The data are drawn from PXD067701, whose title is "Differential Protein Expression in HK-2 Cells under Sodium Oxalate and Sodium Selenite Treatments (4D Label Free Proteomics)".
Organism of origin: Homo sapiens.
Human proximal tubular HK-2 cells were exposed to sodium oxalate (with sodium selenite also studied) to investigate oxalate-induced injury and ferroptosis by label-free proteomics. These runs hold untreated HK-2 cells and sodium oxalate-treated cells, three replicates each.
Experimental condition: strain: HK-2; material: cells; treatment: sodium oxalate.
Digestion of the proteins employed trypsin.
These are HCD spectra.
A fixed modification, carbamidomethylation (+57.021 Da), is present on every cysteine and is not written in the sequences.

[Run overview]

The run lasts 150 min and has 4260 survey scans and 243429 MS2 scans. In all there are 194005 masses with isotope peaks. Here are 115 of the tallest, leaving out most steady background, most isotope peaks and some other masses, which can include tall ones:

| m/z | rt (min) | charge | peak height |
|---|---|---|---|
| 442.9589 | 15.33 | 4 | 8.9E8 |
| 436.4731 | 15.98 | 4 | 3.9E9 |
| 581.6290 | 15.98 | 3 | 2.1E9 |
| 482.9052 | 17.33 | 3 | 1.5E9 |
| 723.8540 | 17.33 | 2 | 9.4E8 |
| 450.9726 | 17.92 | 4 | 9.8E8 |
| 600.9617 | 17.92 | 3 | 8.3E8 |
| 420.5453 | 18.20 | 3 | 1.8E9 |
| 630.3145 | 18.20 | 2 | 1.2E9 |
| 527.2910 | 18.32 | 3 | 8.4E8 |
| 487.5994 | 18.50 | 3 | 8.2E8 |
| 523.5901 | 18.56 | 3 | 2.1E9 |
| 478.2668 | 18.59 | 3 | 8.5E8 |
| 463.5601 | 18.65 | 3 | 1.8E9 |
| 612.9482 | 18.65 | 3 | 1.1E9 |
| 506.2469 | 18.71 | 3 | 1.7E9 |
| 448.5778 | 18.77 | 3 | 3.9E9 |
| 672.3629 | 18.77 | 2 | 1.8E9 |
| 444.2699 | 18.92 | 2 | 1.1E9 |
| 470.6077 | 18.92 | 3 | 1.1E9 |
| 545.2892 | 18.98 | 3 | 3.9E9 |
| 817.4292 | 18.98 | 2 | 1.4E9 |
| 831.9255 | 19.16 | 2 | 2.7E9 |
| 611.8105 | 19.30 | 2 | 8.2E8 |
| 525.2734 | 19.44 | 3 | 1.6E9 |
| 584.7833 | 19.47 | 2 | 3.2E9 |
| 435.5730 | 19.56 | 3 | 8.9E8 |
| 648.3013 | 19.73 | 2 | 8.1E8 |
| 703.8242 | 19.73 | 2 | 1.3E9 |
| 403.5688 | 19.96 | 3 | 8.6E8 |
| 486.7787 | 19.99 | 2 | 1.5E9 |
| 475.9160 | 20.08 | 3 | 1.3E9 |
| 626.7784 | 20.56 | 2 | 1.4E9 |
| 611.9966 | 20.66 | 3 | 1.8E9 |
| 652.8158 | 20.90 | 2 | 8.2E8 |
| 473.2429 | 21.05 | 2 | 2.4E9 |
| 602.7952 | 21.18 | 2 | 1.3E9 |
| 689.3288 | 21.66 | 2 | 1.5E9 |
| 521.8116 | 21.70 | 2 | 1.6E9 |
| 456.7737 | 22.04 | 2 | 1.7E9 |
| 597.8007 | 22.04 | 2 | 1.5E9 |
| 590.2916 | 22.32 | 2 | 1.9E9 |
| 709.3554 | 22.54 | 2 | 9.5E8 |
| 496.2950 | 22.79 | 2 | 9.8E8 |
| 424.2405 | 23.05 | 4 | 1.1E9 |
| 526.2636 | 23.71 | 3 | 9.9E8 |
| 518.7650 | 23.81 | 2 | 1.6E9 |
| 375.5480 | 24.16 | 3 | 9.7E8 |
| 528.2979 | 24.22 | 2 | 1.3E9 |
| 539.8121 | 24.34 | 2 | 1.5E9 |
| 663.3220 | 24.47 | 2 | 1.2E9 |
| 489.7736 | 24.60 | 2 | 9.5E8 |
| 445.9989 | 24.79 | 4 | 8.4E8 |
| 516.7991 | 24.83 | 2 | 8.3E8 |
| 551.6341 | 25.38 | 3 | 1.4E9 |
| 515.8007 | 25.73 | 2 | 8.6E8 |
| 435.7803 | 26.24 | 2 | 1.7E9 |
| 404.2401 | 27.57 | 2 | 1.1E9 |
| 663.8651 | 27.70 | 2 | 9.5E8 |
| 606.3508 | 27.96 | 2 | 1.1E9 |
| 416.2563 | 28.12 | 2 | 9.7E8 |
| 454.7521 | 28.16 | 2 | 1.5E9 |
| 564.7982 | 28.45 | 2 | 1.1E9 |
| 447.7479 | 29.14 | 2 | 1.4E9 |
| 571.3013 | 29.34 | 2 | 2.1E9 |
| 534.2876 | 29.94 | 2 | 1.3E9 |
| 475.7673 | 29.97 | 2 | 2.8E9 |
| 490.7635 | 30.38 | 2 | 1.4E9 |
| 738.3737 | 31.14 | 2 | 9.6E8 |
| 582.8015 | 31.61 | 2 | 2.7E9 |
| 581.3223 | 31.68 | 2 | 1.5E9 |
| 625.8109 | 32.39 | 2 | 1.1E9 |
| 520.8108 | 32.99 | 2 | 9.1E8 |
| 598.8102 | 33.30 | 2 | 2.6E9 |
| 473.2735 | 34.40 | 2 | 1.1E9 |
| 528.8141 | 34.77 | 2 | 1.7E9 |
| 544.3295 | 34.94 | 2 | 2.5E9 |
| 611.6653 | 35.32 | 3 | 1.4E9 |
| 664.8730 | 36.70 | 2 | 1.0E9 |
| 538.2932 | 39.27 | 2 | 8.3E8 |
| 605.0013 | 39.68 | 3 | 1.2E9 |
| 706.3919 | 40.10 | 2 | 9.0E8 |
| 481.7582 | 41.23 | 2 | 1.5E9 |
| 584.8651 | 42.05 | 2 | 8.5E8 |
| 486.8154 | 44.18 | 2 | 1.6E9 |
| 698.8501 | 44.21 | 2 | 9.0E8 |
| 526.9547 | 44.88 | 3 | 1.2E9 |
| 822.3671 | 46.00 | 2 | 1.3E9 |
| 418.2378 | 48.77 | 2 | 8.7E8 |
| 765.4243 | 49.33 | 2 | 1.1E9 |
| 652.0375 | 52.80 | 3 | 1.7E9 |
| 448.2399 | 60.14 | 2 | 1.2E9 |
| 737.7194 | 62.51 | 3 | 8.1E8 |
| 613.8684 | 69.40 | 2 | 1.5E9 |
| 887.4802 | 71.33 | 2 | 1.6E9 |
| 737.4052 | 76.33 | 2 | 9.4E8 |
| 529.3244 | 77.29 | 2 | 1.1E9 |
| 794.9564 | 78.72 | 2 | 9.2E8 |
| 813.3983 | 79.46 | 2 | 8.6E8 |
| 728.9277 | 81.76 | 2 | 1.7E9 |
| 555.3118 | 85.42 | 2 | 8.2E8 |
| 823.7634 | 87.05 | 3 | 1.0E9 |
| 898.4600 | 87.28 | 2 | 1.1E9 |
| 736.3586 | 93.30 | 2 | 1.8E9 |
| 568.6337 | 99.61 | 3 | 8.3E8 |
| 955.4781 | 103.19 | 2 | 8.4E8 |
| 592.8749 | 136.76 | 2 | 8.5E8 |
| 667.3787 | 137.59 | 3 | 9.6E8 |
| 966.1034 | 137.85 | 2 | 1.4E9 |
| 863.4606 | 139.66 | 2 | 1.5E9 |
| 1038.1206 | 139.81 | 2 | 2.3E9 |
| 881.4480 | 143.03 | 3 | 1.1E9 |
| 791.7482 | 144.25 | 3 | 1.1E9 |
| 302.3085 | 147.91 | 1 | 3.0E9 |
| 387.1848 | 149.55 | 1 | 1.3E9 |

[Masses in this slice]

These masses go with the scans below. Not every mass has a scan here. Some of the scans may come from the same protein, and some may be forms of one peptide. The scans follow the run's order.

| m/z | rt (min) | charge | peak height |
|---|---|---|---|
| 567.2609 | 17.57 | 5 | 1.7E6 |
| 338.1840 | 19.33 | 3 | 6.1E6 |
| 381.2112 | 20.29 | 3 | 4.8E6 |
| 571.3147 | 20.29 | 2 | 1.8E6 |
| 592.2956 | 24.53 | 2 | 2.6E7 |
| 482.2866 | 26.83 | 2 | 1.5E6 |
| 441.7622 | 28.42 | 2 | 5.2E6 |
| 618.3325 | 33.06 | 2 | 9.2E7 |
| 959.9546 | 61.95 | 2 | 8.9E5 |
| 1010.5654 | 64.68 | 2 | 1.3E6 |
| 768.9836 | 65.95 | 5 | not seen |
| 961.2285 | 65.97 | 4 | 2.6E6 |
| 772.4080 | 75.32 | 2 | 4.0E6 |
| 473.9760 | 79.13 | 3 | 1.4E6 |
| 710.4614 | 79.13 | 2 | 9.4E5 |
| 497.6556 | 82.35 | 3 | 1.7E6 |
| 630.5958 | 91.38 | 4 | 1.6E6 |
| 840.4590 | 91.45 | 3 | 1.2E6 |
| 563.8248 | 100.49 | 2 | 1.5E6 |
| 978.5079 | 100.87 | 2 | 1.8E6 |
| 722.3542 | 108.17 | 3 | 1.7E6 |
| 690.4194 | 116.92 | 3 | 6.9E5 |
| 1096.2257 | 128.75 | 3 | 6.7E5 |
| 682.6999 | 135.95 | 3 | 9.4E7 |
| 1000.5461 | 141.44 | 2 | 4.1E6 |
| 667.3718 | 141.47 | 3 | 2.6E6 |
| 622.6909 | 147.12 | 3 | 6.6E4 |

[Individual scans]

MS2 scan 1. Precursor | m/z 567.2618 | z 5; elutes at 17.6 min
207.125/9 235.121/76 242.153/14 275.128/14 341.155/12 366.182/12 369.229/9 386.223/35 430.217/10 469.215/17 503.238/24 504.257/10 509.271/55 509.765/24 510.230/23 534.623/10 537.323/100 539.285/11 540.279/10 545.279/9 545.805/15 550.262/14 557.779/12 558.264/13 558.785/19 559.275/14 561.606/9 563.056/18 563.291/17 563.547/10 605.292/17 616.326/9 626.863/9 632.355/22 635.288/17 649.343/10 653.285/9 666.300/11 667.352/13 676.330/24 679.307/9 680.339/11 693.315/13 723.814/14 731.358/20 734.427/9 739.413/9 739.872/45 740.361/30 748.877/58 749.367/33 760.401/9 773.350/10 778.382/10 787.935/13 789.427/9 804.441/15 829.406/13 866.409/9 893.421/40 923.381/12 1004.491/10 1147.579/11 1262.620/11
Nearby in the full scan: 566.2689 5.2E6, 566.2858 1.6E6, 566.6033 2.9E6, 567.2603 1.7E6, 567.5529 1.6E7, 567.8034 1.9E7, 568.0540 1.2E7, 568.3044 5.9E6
Assigned peaks: 923.381 y6 | 666.300 y10 2+ | 723.814 y11 2+ +D | 773.350 y12 2+ +V | 275.128 b2 +HH | 503.238 b4 +VE | 616.326 b5 +L | 731.358 b6 +D | 366.182 b6 2+ | 430.217 b7 2+ +Q | 635.288 b11-H2O 2+
Peptide call: HHVELDQQNGEVDGHTICQHCYR (fairly high)

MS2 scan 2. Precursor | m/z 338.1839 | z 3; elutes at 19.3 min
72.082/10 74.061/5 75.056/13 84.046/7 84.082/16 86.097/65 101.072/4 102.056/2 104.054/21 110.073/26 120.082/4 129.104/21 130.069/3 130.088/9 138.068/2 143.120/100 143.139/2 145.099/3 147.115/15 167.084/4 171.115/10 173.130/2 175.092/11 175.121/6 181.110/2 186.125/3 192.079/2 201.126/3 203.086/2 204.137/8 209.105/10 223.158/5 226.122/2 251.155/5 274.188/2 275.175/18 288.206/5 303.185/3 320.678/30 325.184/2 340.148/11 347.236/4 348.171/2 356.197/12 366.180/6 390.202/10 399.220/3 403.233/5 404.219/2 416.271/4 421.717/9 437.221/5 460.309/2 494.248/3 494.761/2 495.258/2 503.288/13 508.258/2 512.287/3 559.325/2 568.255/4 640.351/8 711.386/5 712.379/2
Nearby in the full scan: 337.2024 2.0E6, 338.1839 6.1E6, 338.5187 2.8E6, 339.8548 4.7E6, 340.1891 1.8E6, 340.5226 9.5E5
Assigned peaks: 147.115 y1 +K | 74.061 y1 2+ | 204.137 y2 +G | 275.175 y3 +A | 390.202 y4 +D | 503.288 y5 +I | 640.351 y6 +H | 320.678 y6 2+ | 711.386 y7 +A | 356.197 y7 2+ | 421.717 y8 2+ +M | 171.115 b2 +GI | 129.104 y1-H2O | 130.088 y1-NH3 | 186.125 y2-H2O | 143.120 a2 | 175.092 internal MA-CO | 181.110 internal AH-CO | 203.086 internal MA | 209.105 internal AH | 223.158 internal HI-CO | 251.155 internal HI | 340.148 internal MAH | 366.180 internal HID | 437.221 internal AHID | 84.082 imm(K-NH3) | 86.097 imm(L/I) | 104.054 imm(M) | 110.073 imm(H)
Peptide call: GIMAHIDAGK (high)

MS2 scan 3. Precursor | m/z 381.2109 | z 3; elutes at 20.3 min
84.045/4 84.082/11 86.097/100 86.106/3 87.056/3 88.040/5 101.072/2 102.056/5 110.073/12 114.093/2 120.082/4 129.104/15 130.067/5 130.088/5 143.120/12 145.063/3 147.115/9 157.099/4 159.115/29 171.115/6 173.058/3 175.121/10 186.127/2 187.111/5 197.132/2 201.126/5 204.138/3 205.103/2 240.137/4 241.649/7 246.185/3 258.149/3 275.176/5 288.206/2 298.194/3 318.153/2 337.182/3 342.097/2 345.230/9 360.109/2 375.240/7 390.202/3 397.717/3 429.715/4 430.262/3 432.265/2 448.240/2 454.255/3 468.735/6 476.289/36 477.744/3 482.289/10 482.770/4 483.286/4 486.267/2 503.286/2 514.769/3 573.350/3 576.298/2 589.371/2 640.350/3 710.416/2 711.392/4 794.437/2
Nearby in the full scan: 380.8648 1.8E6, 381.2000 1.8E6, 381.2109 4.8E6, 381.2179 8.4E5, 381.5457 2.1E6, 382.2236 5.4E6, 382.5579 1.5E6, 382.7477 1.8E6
Relative to scan 2, the neutral mass is about 129.08 Da heavier. Recurring here: scan 2's y1, y2, y3, y4, y5, y6 and y7.
Assigned peaks: 147.115 y1 +K | 204.138 y2 +G | 275.176 y3 +A | 390.202 y4 +D | 503.286 y5 +I | 640.350 y6 +H | 711.392 y7 +A | 429.715 y8 2+ +M(ox) | 514.769 y10 2+ +GI | 171.115 b2 +IG | 129.104 y1-H2O | 130.088 y1-NH3 | 186.127 y2-H2O | 187.111 y2-NH3 | 258.149 y3-NH3 | 397.717 y8-CH4SO 2+ | 477.744 y9-NH3 2+ | 482.770 y10-CH4SO 2+ | 143.120 a2 | 318.153 internal GIM(ox) | 84.082 imm(K-NH3) | 86.097 imm(L/I) | 88.040 imm(D) | 110.073 imm(H)
Peptide call: IGIM(ox)AHIDAGK (high)

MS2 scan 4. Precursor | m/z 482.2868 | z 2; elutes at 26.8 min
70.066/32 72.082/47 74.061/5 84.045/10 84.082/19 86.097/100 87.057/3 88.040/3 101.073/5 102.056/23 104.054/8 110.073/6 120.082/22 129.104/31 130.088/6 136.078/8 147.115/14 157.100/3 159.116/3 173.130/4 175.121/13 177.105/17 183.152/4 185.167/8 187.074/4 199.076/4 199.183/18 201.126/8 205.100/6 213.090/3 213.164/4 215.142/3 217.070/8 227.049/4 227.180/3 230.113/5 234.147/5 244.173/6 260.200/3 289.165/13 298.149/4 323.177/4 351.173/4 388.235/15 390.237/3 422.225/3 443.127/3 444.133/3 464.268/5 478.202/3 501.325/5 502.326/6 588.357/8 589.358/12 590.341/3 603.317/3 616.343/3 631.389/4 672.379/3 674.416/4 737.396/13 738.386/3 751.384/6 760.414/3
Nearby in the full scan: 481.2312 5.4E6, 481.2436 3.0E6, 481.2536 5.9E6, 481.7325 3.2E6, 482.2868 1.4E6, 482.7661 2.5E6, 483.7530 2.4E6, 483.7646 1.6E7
Assigned peaks: 147.115 y1 +K | 260.200 y2 +L | 737.396 y6 | 227.180 b2 +LI | 390.237 b3 +Y | 129.104 y1-H2O | 130.088 y1-NH3 | 199.183 a2 | 478.202 internal YNEA | 84.045 imm(E-H2O) | 84.082 imm(K-NH3) | 86.097 imm(L/I) | 87.057 imm(N) | 102.056 imm(E) | 136.078 imm(Y)
Peptide call: LIYNEALK (very low)

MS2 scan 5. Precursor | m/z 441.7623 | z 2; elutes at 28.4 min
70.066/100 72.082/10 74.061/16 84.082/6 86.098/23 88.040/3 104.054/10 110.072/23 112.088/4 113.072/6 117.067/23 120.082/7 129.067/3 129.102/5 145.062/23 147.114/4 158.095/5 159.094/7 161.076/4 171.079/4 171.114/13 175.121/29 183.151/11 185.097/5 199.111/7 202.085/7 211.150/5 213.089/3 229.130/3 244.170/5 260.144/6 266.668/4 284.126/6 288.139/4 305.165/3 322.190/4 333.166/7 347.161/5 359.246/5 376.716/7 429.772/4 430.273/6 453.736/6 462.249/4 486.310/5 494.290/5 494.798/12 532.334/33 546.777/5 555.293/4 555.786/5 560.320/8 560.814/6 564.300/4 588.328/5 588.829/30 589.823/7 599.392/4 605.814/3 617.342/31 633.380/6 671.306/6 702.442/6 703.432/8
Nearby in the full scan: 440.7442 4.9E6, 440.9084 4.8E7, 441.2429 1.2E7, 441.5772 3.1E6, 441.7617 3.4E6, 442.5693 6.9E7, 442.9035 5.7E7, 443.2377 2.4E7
Assigned peaks: 175.121 y1 +R | 486.310 y4 +LTP | 599.392 y5 +L | 213.089 b2 +DP | 284.126 b3 +A | 158.095 y1-NH3 | 88.040 a1 | 185.097 a2 | 70.066 imm(P) | 74.061 imm(T) | 86.098 imm(L/I) | 112.088 imm(R-NH3)
Peptide call: DPALLTPR (very low)

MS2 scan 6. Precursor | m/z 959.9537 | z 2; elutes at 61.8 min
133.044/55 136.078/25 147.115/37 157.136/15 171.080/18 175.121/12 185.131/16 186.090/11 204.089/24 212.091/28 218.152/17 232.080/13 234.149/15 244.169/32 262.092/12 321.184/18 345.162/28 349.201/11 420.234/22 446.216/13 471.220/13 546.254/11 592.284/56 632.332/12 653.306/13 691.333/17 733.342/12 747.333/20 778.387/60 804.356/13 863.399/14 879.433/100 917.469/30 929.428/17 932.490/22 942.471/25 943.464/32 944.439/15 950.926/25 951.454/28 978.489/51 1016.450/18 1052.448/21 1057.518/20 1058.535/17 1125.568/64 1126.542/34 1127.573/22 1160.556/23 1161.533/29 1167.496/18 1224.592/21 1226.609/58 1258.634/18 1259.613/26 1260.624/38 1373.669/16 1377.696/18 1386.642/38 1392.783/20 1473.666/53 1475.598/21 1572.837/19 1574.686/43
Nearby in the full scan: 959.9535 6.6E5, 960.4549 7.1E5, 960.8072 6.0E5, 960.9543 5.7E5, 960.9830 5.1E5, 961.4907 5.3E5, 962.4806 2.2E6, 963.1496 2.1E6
Assigned peaks: 147.115 y1 +K | 218.152 y2 +A | 420.234 y4 +AM | 592.284 y6 +GD | 778.387 y8 +SV | 879.433 y9 +T | 978.489 y10 +V | 1125.568 y11 +F | 1226.609 y12 +T | 1386.642 y13 +C | 1473.666 y14 +S | 185.131 b2 +LA | 345.162 b3 +C | 446.216 b4 +T | 157.136 a2 | 950.926 parent-H2O 2+ | 951.454 parent-NH3 2+ | 133.044 imm(C(cam))
Peptide call: LACTSCTFVTSVGDAMAK (high)

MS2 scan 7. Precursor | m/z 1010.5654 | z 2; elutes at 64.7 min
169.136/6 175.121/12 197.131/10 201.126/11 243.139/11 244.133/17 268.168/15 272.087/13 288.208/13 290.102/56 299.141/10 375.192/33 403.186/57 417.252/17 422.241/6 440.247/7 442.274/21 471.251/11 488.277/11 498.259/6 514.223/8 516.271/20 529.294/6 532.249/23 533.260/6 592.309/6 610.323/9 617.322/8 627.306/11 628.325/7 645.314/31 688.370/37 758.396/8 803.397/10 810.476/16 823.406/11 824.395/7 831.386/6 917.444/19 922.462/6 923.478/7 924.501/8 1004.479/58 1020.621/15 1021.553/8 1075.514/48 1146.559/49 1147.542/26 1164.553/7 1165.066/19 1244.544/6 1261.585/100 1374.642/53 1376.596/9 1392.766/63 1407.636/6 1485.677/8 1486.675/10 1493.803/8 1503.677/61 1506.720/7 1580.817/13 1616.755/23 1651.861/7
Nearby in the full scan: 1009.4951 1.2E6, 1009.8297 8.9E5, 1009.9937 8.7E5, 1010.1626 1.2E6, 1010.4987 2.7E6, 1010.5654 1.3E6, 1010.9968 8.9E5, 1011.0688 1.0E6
Assigned peaks: 529.294 y5 | 810.476 y8 +PAL | 1020.621 y10 +PI | 1392.766 y14 | 1493.803 y15 +T | 1580.817 y16 +S | 1651.861 y17 +A | 924.501 y19 2+ +PV | 440.247 b5 | 628.325 b7 +ST | 688.370 y14-NH3 2+ | 422.241 b5-H2O | 610.323 b7-H2O
Peptide call: TAPVASTPSSTPIPALSPPTK (fairly high)

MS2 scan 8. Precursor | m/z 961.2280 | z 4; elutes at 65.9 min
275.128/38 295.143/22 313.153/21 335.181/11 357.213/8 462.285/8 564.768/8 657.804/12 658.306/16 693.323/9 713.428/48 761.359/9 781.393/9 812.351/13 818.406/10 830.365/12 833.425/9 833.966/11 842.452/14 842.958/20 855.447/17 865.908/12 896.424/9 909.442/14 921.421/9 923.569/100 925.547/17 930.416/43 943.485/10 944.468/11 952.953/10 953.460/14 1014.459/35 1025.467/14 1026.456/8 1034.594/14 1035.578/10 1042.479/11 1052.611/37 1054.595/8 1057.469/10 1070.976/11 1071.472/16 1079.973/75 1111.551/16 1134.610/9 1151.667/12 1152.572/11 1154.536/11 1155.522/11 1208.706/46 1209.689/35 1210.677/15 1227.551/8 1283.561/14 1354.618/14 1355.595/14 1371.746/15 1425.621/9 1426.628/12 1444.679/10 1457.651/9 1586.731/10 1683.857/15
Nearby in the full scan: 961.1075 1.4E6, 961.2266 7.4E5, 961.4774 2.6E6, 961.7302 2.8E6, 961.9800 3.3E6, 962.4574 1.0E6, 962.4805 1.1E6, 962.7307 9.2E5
Assigned peaks: 713.428 y6 | 357.213 y6 2+ | 923.569 y8 +PL | 462.285 y8 2+ | 1052.611 y9 +E | 1151.667 y10 +V | 1208.706 y11 +G | 1371.746 y12 +Y | 842.452 y15 2+ +PNT | 943.485 y17 2+ +AM | 275.128 b2 +HH | 830.365 b16 2+ | 930.416 b18 2+ +AE | 1014.459 b20 2+ +PA | 1079.973 b21 2+ +M | 1034.594 y9-H2O | 1035.578 y9-NH3 | 1426.628 b13-H2O | 921.421 b18-H2O 2+ | 1070.976 b21-H2O 2+ | 1071.472 b21-NH3 2+ | 1227.551 b24-NH3 2+ | 295.143 internal PNT-H2O | 313.153 internal PNT | 842.958 y15 2+ isotope
Peptide call: HHPSNKEEEGLAN(deam)GSAAEPAMPNTYGVEPLPQEVLK (medium) / HHPSN(deam)KEEEGLANGSAAEPAMPNTYGVEPLPQEVLK (very low)
The site of the modification is ambiguous.

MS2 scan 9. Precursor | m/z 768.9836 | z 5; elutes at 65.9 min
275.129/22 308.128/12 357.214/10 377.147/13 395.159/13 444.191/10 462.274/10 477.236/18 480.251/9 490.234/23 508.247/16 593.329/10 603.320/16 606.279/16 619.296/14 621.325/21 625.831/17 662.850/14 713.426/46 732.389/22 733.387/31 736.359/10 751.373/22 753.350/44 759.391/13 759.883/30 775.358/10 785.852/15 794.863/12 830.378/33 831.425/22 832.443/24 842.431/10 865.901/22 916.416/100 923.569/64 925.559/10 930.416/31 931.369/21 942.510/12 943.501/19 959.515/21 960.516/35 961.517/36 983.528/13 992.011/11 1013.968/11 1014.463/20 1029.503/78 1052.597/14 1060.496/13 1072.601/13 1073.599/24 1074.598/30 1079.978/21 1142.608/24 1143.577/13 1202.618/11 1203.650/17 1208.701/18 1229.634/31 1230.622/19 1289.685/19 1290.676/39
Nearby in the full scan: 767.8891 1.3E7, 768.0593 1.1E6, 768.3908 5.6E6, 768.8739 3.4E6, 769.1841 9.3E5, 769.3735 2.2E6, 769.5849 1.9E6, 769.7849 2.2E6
Assigned peaks: 713.426 y6 | 357.214 y6 2+ | 923.569 y8 +PL | 462.274 y8 2+ | 1052.597 y9 +E | 1208.701 y11 +GV | 943.501 y17 2+ | 992.011 y18 2+ +P | 275.129 b2 +HH | 830.378 b7 | 1013.968 b20 2+ | 930.416 b27 3+ | 785.852 b15-NH3 2+ | 444.191 internal MPNT | 1014.463 b20 2+ isotope
Peptide call: HHPSNKEEEGLANGSAAEPAMPNTYGVEPLPQEVLK (fairly high)

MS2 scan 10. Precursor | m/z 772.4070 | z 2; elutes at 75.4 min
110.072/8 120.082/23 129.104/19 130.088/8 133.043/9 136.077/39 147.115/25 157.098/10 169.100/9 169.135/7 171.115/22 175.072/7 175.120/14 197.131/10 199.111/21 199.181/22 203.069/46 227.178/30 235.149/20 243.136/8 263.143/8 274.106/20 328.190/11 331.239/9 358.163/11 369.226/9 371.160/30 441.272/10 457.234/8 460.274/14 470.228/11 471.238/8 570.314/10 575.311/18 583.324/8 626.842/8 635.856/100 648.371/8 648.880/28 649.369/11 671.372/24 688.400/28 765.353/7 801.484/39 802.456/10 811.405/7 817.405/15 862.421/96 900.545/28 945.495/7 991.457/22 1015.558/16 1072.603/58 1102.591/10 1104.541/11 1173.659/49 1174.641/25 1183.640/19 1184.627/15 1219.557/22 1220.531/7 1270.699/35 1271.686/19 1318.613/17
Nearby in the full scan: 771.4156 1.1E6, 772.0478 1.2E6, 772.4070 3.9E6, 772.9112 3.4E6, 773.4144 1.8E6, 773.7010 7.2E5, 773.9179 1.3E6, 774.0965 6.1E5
Assigned peaks: 147.115 y1 +K | 331.239 y3 +AL | 460.274 y4 +E | 575.311 y5 +D | 688.400 y6 +L | 801.484 y7 +L | 900.545 y8 +V | 1015.558 y9 +D | 1072.603 y10 +G | 1173.659 y11 +T | 1270.699 y12 +P | 635.856 y12 2+ | 671.372 y13 2+ +A | 203.069 b2 +SD | 274.106 b3 +A | 371.160 b4 +P | 129.104 y1-H2O | 130.088 y1-NH3 | 626.842 y12-H2O 2+ | 175.072 a2 | 169.100 internal AP | 171.115 internal PT-CO | 199.111 internal PT | 199.181 internal LL-CO | 227.178 internal LL | 328.190 internal DVL | 358.163 internal LDE | 470.228 internal PTGDV
Peptide call: SDAPTGDVLLDEALK (high)

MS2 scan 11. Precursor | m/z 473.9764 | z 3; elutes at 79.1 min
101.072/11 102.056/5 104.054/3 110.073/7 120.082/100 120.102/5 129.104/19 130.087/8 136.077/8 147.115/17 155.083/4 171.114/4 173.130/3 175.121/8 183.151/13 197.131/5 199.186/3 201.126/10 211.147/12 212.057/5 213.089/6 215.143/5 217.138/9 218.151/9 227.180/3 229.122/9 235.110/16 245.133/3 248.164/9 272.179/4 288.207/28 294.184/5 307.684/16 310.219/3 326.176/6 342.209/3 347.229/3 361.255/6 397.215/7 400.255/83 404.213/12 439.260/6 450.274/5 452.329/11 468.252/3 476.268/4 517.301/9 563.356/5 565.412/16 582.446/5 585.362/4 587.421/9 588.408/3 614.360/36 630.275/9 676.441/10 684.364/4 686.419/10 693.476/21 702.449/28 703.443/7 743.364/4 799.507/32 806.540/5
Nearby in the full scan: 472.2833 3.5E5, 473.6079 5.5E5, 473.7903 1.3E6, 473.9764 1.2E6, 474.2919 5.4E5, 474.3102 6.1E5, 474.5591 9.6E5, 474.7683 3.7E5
Assigned peaks: 147.115 y1 +K | 218.151 y2 +A | 404.213 y4 +GE | 517.301 y5 +I | 614.360 y6 +P | 307.684 y6 2+ | 452.329 b4 | 565.412 b5 +L | 693.476 b6 +Q | 806.540 b7 +L | 129.104 y1-H2O | 130.087 y1-NH3 | 201.126 y2-NH3 | 676.441 b6-NH3 | 397.215 internal PIGE | 468.252 internal PIGEA | 101.072 imm(Q) | 102.056 imm(E)
Peptide call: KPLLLQLPIGEAK (high)

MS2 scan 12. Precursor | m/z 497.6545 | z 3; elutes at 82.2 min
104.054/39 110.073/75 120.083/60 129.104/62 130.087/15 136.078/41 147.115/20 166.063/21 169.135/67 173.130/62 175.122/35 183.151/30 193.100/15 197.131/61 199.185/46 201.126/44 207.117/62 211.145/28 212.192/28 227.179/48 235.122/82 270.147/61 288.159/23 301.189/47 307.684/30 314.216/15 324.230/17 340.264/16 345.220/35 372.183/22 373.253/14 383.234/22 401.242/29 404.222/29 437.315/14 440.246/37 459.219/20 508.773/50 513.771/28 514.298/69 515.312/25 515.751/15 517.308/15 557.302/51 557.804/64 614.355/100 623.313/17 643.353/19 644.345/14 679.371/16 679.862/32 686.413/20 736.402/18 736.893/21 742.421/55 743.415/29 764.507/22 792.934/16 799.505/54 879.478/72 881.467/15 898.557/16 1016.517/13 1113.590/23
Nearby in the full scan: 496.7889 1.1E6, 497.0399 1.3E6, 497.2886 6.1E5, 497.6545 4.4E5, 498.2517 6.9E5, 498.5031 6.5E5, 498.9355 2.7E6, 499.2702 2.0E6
Compared with scan 11, this peptide measures about 71.03 Da heavier. The peaks in common include that scan's y1, y4, y5, y6 and y6 2+. Shifted by that mass: that scan's b6 to 764.507 (b7 here).
Assigned peaks: 147.115 y1 +K | 404.222 y4 +GEA | 517.308 y5 +I | 614.355 y6 +P | 307.684 y6 2+ | 764.507 b7 | 129.104 y1-H2O | 130.087 y1-NH3 | 201.126 y2-NH3 | 197.131 b4-NH3 2+
Peptide call: AKPLLLQLPIGEAK (fairly high)
Likely interfering peptide: LSSLIILMPHHVEPLER, charge 4, m/z 496.79; its peaks: 175.122 y1 | 288.159 b3 | 643.353 y5 | 742.421 y6 | 879.478 y7 | 1113.590 y9

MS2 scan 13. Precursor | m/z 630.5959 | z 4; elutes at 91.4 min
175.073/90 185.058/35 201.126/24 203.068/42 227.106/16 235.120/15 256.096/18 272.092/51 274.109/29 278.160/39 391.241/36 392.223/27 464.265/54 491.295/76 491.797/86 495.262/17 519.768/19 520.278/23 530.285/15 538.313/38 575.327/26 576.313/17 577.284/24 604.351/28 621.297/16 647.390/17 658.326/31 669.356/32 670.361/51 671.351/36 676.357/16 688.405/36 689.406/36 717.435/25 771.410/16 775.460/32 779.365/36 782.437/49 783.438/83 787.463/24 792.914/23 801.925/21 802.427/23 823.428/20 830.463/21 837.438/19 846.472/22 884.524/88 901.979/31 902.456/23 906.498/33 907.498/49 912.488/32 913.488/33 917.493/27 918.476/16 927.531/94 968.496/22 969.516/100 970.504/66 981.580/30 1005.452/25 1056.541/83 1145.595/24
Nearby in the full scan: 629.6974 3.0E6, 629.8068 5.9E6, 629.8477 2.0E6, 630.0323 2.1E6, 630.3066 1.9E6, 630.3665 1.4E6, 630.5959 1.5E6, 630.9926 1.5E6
Assigned peaks: 604.351 y5 | 717.435 y6 +L | 846.472 y7 +E | 917.493 y8 +A | 577.284 b5 | 676.357 b6 +V | 801.925 b15 2+ | 837.438 b16 2+ +A | 901.979 b17 2+ +E | 201.126 y4-NH3 2+ | 913.488 y17-H2O 2+ | 658.326 b6-H2O | 792.914 b15-H2O 2+ | 802.427 b15 2+ isotope
Peptide call: RGSFEVTLLRPDGSSAELWTGIK (low)

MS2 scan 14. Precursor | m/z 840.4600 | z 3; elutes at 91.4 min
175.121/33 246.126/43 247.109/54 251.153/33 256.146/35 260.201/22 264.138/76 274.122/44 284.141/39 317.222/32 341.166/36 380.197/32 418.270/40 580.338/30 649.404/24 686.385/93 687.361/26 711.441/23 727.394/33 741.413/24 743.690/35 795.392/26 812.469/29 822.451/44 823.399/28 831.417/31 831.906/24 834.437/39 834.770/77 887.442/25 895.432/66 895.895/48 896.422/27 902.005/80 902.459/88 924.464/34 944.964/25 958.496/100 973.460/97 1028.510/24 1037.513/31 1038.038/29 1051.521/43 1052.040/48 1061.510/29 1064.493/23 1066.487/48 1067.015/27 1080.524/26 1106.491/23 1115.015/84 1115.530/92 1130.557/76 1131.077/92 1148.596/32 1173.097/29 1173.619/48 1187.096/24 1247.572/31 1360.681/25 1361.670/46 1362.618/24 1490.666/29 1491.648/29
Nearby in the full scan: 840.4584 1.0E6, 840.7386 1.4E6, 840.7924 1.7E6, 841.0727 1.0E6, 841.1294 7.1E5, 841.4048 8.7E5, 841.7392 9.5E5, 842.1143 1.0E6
Assigned peaks: 260.201 y2 +IK | 317.222 y3 +G | 418.270 y4 +T | 1148.596 y11 | 1360.681 y13 +PD | 580.338 b10 2+ | 686.385 b12 2+ +PD | 958.496 b18 2+ | 1051.521 b19 2+ +W | 1130.557 b21 2+ +TG | 1187.096 b22 2+ +I | 1173.097 y22-H2O 2+ | 1173.619 y22-NH3 2+ | 380.197 b7-H2O 2+ | 834.437 parent-H2O 3+ | 834.770 parent-NH3 3+
Peptide call: RGSFEVTLLRPDGSSAELWTGIK (fairly high)

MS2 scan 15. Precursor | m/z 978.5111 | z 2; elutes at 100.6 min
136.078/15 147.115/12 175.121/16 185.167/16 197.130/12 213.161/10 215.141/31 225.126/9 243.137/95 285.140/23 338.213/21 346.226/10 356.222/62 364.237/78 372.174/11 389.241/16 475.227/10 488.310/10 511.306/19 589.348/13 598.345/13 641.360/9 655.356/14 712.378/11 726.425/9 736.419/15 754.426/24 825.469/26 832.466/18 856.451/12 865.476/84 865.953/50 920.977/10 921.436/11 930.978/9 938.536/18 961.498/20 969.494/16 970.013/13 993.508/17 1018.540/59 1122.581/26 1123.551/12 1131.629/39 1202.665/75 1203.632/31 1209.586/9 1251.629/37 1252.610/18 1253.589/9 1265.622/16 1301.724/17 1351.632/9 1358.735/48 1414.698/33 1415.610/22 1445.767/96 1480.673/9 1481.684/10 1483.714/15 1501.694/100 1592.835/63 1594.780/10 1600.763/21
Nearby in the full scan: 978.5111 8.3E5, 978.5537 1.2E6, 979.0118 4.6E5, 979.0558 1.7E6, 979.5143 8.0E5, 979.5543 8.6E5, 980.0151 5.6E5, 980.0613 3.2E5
Assigned peaks: 147.115 y1 +K | 389.241 y3 +LE | 488.310 y4 +V | 589.348 y5 +T | 736.419 y6 +F | 993.508 y8 +EQ | 1122.581 y9 +E | 1251.629 y10 +E | 1414.698 y11 +Y | 1501.694 y12 +S | 1600.763 y13 +V | 243.137 b2 +EL | 356.222 b3 +L | 1483.714 y12-H2O | 225.126 b2-H2O | 338.213 b3-H2O | 215.141 a2 | 969.494 parent-H2O 2+ | 136.078 imm(Y)
Peptide call: ELLVSYEEEQFTVLEK (high)
Likely interfering peptide: LIHFSGVALGEACTIVLR, charge 2, m/z 978.55; its peaks: 175.121 y1 | 364.237 b3 | 511.306 b4 | 655.356 b6 | 754.426 b7 | 825.469 b8 | 1018.540 y9 | 1131.629 y10 | 1202.665 y11 | 1301.724 y12

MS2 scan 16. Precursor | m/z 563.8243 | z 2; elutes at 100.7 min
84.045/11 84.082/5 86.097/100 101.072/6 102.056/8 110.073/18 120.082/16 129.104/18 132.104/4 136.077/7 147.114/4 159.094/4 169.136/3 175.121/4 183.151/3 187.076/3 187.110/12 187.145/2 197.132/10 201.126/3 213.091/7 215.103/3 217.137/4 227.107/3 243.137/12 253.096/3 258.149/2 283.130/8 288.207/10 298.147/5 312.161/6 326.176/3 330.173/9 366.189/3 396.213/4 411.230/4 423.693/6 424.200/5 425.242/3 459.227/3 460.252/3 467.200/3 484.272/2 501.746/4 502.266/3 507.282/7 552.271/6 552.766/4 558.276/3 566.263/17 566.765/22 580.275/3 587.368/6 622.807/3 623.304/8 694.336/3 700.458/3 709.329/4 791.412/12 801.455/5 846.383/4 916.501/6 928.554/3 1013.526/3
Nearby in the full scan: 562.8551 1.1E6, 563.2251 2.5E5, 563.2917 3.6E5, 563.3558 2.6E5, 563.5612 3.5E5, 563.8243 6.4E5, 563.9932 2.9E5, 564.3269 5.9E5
Assigned peaks: 175.121 y1 +R | 288.207 y2 +L | 916.501 y7 | 507.282 y8 2+ +P | 326.176 b3 +IPD | 183.151 a2 | 86.097 imm(L/I) | 159.094 imm(W)
Peptide call: IPDWIVDLR (low)

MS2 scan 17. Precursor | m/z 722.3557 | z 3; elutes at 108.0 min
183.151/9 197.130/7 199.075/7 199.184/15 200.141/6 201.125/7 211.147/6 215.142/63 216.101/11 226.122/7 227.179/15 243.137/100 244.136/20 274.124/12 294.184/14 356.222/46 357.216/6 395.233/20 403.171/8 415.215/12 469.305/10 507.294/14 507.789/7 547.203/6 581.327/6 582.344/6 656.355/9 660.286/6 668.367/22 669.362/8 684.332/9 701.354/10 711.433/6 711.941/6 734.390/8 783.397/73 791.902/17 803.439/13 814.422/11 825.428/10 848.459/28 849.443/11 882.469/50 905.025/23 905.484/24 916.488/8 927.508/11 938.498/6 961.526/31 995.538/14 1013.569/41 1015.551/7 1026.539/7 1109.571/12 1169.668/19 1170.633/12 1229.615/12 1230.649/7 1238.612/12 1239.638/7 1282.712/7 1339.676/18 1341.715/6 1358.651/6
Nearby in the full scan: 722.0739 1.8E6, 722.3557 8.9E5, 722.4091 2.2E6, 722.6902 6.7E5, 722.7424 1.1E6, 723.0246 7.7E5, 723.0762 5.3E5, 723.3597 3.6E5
Assigned peaks: 415.215 y3 +HMK | 656.355 y5 +LQ | 803.439 y6 +F | 1013.569 y8 +PL | 507.294 y8 2+ | 1229.615 y10 +SE | 1358.651 y11 +E | 274.124 b2 +IC | 403.171 b3 +E | 660.286 b5 +WA
Peptide call: ICEWAFESEPLFLQHMK (fairly high)
Likely interfering peptide: LELLIDKTENLVDSSVTFK, charge 3, m/z 722.07; its peaks: 243.137 b2 | 294.184 y2 | 356.222 b3 | 395.233 y3 | 469.305 b4 | 668.367 y6 | 783.397 y7 | 882.469 y8 | 1339.676 y12

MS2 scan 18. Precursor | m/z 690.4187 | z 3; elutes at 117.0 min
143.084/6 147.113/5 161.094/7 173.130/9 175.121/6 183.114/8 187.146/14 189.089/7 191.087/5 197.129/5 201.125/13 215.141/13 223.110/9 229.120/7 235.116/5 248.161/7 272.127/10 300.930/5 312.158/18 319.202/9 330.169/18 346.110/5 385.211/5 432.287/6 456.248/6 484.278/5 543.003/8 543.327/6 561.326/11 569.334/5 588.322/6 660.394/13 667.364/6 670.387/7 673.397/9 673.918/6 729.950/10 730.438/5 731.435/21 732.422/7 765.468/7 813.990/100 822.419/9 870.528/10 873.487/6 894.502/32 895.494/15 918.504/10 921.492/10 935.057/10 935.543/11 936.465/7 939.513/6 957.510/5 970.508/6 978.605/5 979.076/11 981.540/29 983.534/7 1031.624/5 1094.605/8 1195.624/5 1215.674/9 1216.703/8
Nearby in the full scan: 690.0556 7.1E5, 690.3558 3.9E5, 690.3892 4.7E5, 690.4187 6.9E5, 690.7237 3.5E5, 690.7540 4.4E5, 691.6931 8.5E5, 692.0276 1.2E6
Assigned peaks: 175.121 y1 +R | 1031.624 y8 | 673.397 y12 2+ | 729.950 y13 2+ +L | 765.468 y14 2+ +A | 813.990 y15 2+ +P | 870.528 y16 2+ +L | 935.057 y17 2+ +E | 201.125 b2 +LS | 330.169 b3 +E | 183.114 b2-H2O | 312.158 b3-H2O | 173.130 a2
Peptide call: LSELPALGISGIRPTYILR (fairly high)

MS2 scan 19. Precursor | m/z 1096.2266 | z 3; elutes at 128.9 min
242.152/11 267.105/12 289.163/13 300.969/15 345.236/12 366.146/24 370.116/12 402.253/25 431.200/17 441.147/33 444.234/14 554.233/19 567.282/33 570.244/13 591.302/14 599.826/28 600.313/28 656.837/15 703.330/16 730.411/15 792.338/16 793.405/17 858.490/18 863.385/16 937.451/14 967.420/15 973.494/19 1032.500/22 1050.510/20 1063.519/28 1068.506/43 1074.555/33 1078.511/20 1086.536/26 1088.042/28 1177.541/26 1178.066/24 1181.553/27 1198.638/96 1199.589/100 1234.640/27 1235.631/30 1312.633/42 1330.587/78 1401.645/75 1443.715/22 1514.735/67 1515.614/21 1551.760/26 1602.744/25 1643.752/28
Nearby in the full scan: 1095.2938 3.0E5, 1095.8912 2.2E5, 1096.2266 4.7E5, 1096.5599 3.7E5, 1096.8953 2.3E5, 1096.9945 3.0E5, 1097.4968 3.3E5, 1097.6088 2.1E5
Assigned peaks: 289.163 y2 +NR | 402.253 y3 +L | 730.411 y6 +NTL | 858.490 y7 +Q | 973.494 y8 +D | 1198.638 y10 +PQ | 656.837 y11 2+ +N | 1443.715 y12 +M | 1514.735 y13 +A | 937.451 b10 | 591.302 y10-NH3 2+
Peptide call: TLTSGSATFALELSTYQAMNPQDQNTLLNR with an M+1 precursor (fairly high)

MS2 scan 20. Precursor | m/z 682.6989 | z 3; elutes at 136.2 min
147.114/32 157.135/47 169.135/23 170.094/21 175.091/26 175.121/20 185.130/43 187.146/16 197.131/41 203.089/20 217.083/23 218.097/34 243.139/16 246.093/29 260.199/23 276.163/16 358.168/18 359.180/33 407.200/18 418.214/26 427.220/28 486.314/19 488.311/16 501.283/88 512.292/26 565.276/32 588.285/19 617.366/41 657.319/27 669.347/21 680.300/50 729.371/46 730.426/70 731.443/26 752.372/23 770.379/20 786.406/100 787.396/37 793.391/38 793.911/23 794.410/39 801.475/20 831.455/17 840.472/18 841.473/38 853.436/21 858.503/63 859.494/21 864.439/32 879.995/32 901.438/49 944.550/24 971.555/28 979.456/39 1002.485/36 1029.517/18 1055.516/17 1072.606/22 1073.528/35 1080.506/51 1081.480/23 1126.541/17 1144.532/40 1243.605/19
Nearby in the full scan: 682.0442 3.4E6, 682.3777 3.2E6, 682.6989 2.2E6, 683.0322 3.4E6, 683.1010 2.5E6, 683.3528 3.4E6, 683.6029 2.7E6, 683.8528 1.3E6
Assigned peaks: 147.114 y1 +K | 260.199 y2 +L | 801.475 y7 | 1072.606 y10 +GDV | 501.283 b4 | 1029.517 b10 | 1144.532 b11 +D | 1243.605 b12 +V | 853.436 b8-H2O | 427.220 b8-H2O 2+ | 1126.541 b11-H2O
Peptide call: VICKSDAPTGDVLLDEALK with an M+2 precursor (low)

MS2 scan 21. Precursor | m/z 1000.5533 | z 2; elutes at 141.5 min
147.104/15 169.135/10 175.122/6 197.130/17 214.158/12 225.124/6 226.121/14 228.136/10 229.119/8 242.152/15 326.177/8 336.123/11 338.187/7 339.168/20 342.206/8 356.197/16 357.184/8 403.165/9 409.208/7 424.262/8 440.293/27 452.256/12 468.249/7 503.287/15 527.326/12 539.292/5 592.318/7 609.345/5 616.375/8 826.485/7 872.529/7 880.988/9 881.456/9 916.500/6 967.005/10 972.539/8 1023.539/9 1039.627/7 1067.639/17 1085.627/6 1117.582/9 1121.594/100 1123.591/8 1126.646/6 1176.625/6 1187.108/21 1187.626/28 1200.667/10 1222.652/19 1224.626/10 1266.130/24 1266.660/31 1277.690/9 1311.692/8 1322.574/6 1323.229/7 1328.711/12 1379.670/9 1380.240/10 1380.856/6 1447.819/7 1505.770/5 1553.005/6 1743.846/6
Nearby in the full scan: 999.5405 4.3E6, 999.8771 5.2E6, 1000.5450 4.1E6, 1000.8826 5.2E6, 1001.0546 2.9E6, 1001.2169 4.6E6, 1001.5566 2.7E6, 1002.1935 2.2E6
Assigned peaks: 1117.582 y11 | 356.197 b4 | 338.187 b4-H2O | 339.168 b4-NH3
Peptide call: GAQVTDIVVLVVAADDGVMK (low) / WLRPTRSISPAWLSSSR (very low)
More than one peptide fits the precursor and some of the fragments.

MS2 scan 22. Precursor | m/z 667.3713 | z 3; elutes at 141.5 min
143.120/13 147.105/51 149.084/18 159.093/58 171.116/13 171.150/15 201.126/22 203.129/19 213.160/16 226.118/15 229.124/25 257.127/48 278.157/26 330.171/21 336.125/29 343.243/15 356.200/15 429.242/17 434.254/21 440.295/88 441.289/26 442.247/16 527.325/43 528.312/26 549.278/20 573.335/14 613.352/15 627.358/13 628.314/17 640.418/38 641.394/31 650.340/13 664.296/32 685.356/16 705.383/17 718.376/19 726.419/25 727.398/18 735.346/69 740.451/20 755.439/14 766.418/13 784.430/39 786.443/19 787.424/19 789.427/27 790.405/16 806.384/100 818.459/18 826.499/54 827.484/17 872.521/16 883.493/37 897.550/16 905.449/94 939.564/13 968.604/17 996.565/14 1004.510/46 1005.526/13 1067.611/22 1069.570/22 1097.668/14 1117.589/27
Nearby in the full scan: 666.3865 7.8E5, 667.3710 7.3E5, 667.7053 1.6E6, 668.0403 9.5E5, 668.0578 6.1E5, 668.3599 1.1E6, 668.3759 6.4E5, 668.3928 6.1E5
Assigned peaks: 278.157 y2 +MK | 434.254 y4 +GV | 549.278 y5 +D | 664.296 y6 +D | 735.346 y7 +A | 806.384 y8 +A | 905.449 y9 +V | 1004.510 y10 +V | 1117.589 y11 +L | 257.127 b3 +GAQ | 356.200 b4 +V | 685.356 b7 +TDI | 784.430 b8 +V | 883.493 b9 +V | 996.565 b10 +L | 766.418 b8-H2O | 330.171 internal TDI | 429.242 internal VTDI
Peptide call: GAQVTDIVVLVVAADDGVMK (high)

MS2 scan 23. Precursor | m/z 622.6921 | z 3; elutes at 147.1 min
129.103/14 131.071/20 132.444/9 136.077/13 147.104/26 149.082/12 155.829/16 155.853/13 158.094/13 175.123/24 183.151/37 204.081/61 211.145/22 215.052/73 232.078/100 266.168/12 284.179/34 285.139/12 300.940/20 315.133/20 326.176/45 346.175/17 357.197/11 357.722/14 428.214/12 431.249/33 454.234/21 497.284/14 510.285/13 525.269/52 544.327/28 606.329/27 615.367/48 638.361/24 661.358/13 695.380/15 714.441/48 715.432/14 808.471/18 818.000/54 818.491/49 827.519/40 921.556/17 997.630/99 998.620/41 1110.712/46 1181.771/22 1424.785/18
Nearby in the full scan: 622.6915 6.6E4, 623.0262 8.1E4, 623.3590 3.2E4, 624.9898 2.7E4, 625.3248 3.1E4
Assigned peaks: 284.179 y2 +HK | 431.249 y3 +F | 544.327 y4 +I | 615.367 y5 +A | 714.441 y6 +V | 357.722 y6 2+ | 827.519 y7 +L | 997.630 y9 +GL | 1110.712 y10 +I | 1181.771 y11 +A | 818.000 y15 2+ | 232.078 b2 +AC | 129.103 y1-H2O | 204.081 a2 | 315.133 internal DQA | 326.176 internal PLD | 454.234 internal PLDQ | 525.269 internal PLDQA | 638.361 internal PLDQAI
Peptide call: ACPLDQAIGLLVAIFHK (fairly high)

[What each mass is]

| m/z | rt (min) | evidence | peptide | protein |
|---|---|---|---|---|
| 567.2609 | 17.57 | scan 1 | HHVELDQQNGEVDGHTICQHCYR | POGZ |
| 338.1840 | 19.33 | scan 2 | GIMAHIDAGK | GFM2 |
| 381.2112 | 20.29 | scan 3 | IGIM(ox)AHIDAGK | GFM2 |
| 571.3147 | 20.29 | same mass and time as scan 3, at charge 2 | IGIM(ox)AHIDAGK | GFM2 |
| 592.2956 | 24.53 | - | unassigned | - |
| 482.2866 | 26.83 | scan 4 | LIYNEALK (only a guess) | S100A6, if the peptide is right |
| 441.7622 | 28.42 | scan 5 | DPALLTPR (only a guess) | MTIF2, if the peptide is right |
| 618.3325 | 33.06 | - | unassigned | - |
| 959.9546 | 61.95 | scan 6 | LACTSCTFVTSVGDAMAK | POGZ |
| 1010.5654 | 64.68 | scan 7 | TAPVASTPSSTPIPALSPPTK | POGZ |
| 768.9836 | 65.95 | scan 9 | HHPSNKEEEGLANGSAAEPAMPNTYGVEPLPQEVLK | MCM2 |
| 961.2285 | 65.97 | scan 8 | HHPSNKEEEGLAN(deam)GSAAEPAMPNTYGVEPLPQEVLK (uncertain) | MCM2, if the peptide is right |
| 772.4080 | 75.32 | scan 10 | SDAPTGDVLLDEALK | GOLPH3 |
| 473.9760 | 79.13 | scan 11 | KPLLLQLPIGEAK | GFM2 |
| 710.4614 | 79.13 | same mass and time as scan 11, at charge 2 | KPLLLQLPIGEAK | GFM2 |
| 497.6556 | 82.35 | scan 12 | AKPLLLQLPIGEAK | GFM2 |
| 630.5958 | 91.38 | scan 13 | RGSFEVTLLRPDGSSAELWTGIK (uncertain) | SELENOH, if the peptide is right |
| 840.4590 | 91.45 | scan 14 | RGSFEVTLLRPDGSSAELWTGIK | SELENOH |
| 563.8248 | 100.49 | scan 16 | IPDWIVDLR (only a guess) | LAS1L, if the peptide is right |
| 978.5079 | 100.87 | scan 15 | ELLVSYEEEQFTVLEK | LAS1L |
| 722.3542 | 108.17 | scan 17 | ICEWAFESEPLFLQHMK | POGZ |
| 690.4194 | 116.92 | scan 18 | LSELPALGISGIRPTYILR | LAS1L |
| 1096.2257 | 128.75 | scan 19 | TLTSGSATFALELSTYQAMNPQDQNTLLNR with an M+1 precursor | GFM2 |
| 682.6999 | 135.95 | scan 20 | VICKSDAPTGDVLLDEALK with an M+2 precursor (only a guess) | GOLPH3, if the peptide is right |
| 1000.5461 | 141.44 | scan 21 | GAQVTDIVVLVVAADDGVMK (uncertain) | MTIF2, if the peptide is right |
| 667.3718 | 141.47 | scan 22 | GAQVTDIVVLVVAADDGVMK | MTIF2 |
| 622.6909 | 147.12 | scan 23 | ACPLDQAIGLLVAIFHK | S100A6 |

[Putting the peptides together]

- Scans 1, 6, 7 and 17: 4 peptides of Pogo transposable element with ZNF domain (POGZ, Q7Z3K3). These scans cover residues 429-449, 515-537, 564-580 and 815-832 of its 1410 residues.
- Scans 2, 3, 11, 12 and 19: 5 peptides of Ribosome-releasing factor 2, mitochondrial (GFM2, Q969S9). These scans cover residues 73-83, 217-230 and 745-774 of its 779 residues.
- Scans 15 and 18: 2 peptides of Ribosomal biogenesis protein LAS1L (LAS1L, Q9Y4W2). These scans cover residues 271-286 and 403-421 of its 734 residues. Scan 16 may belong here too.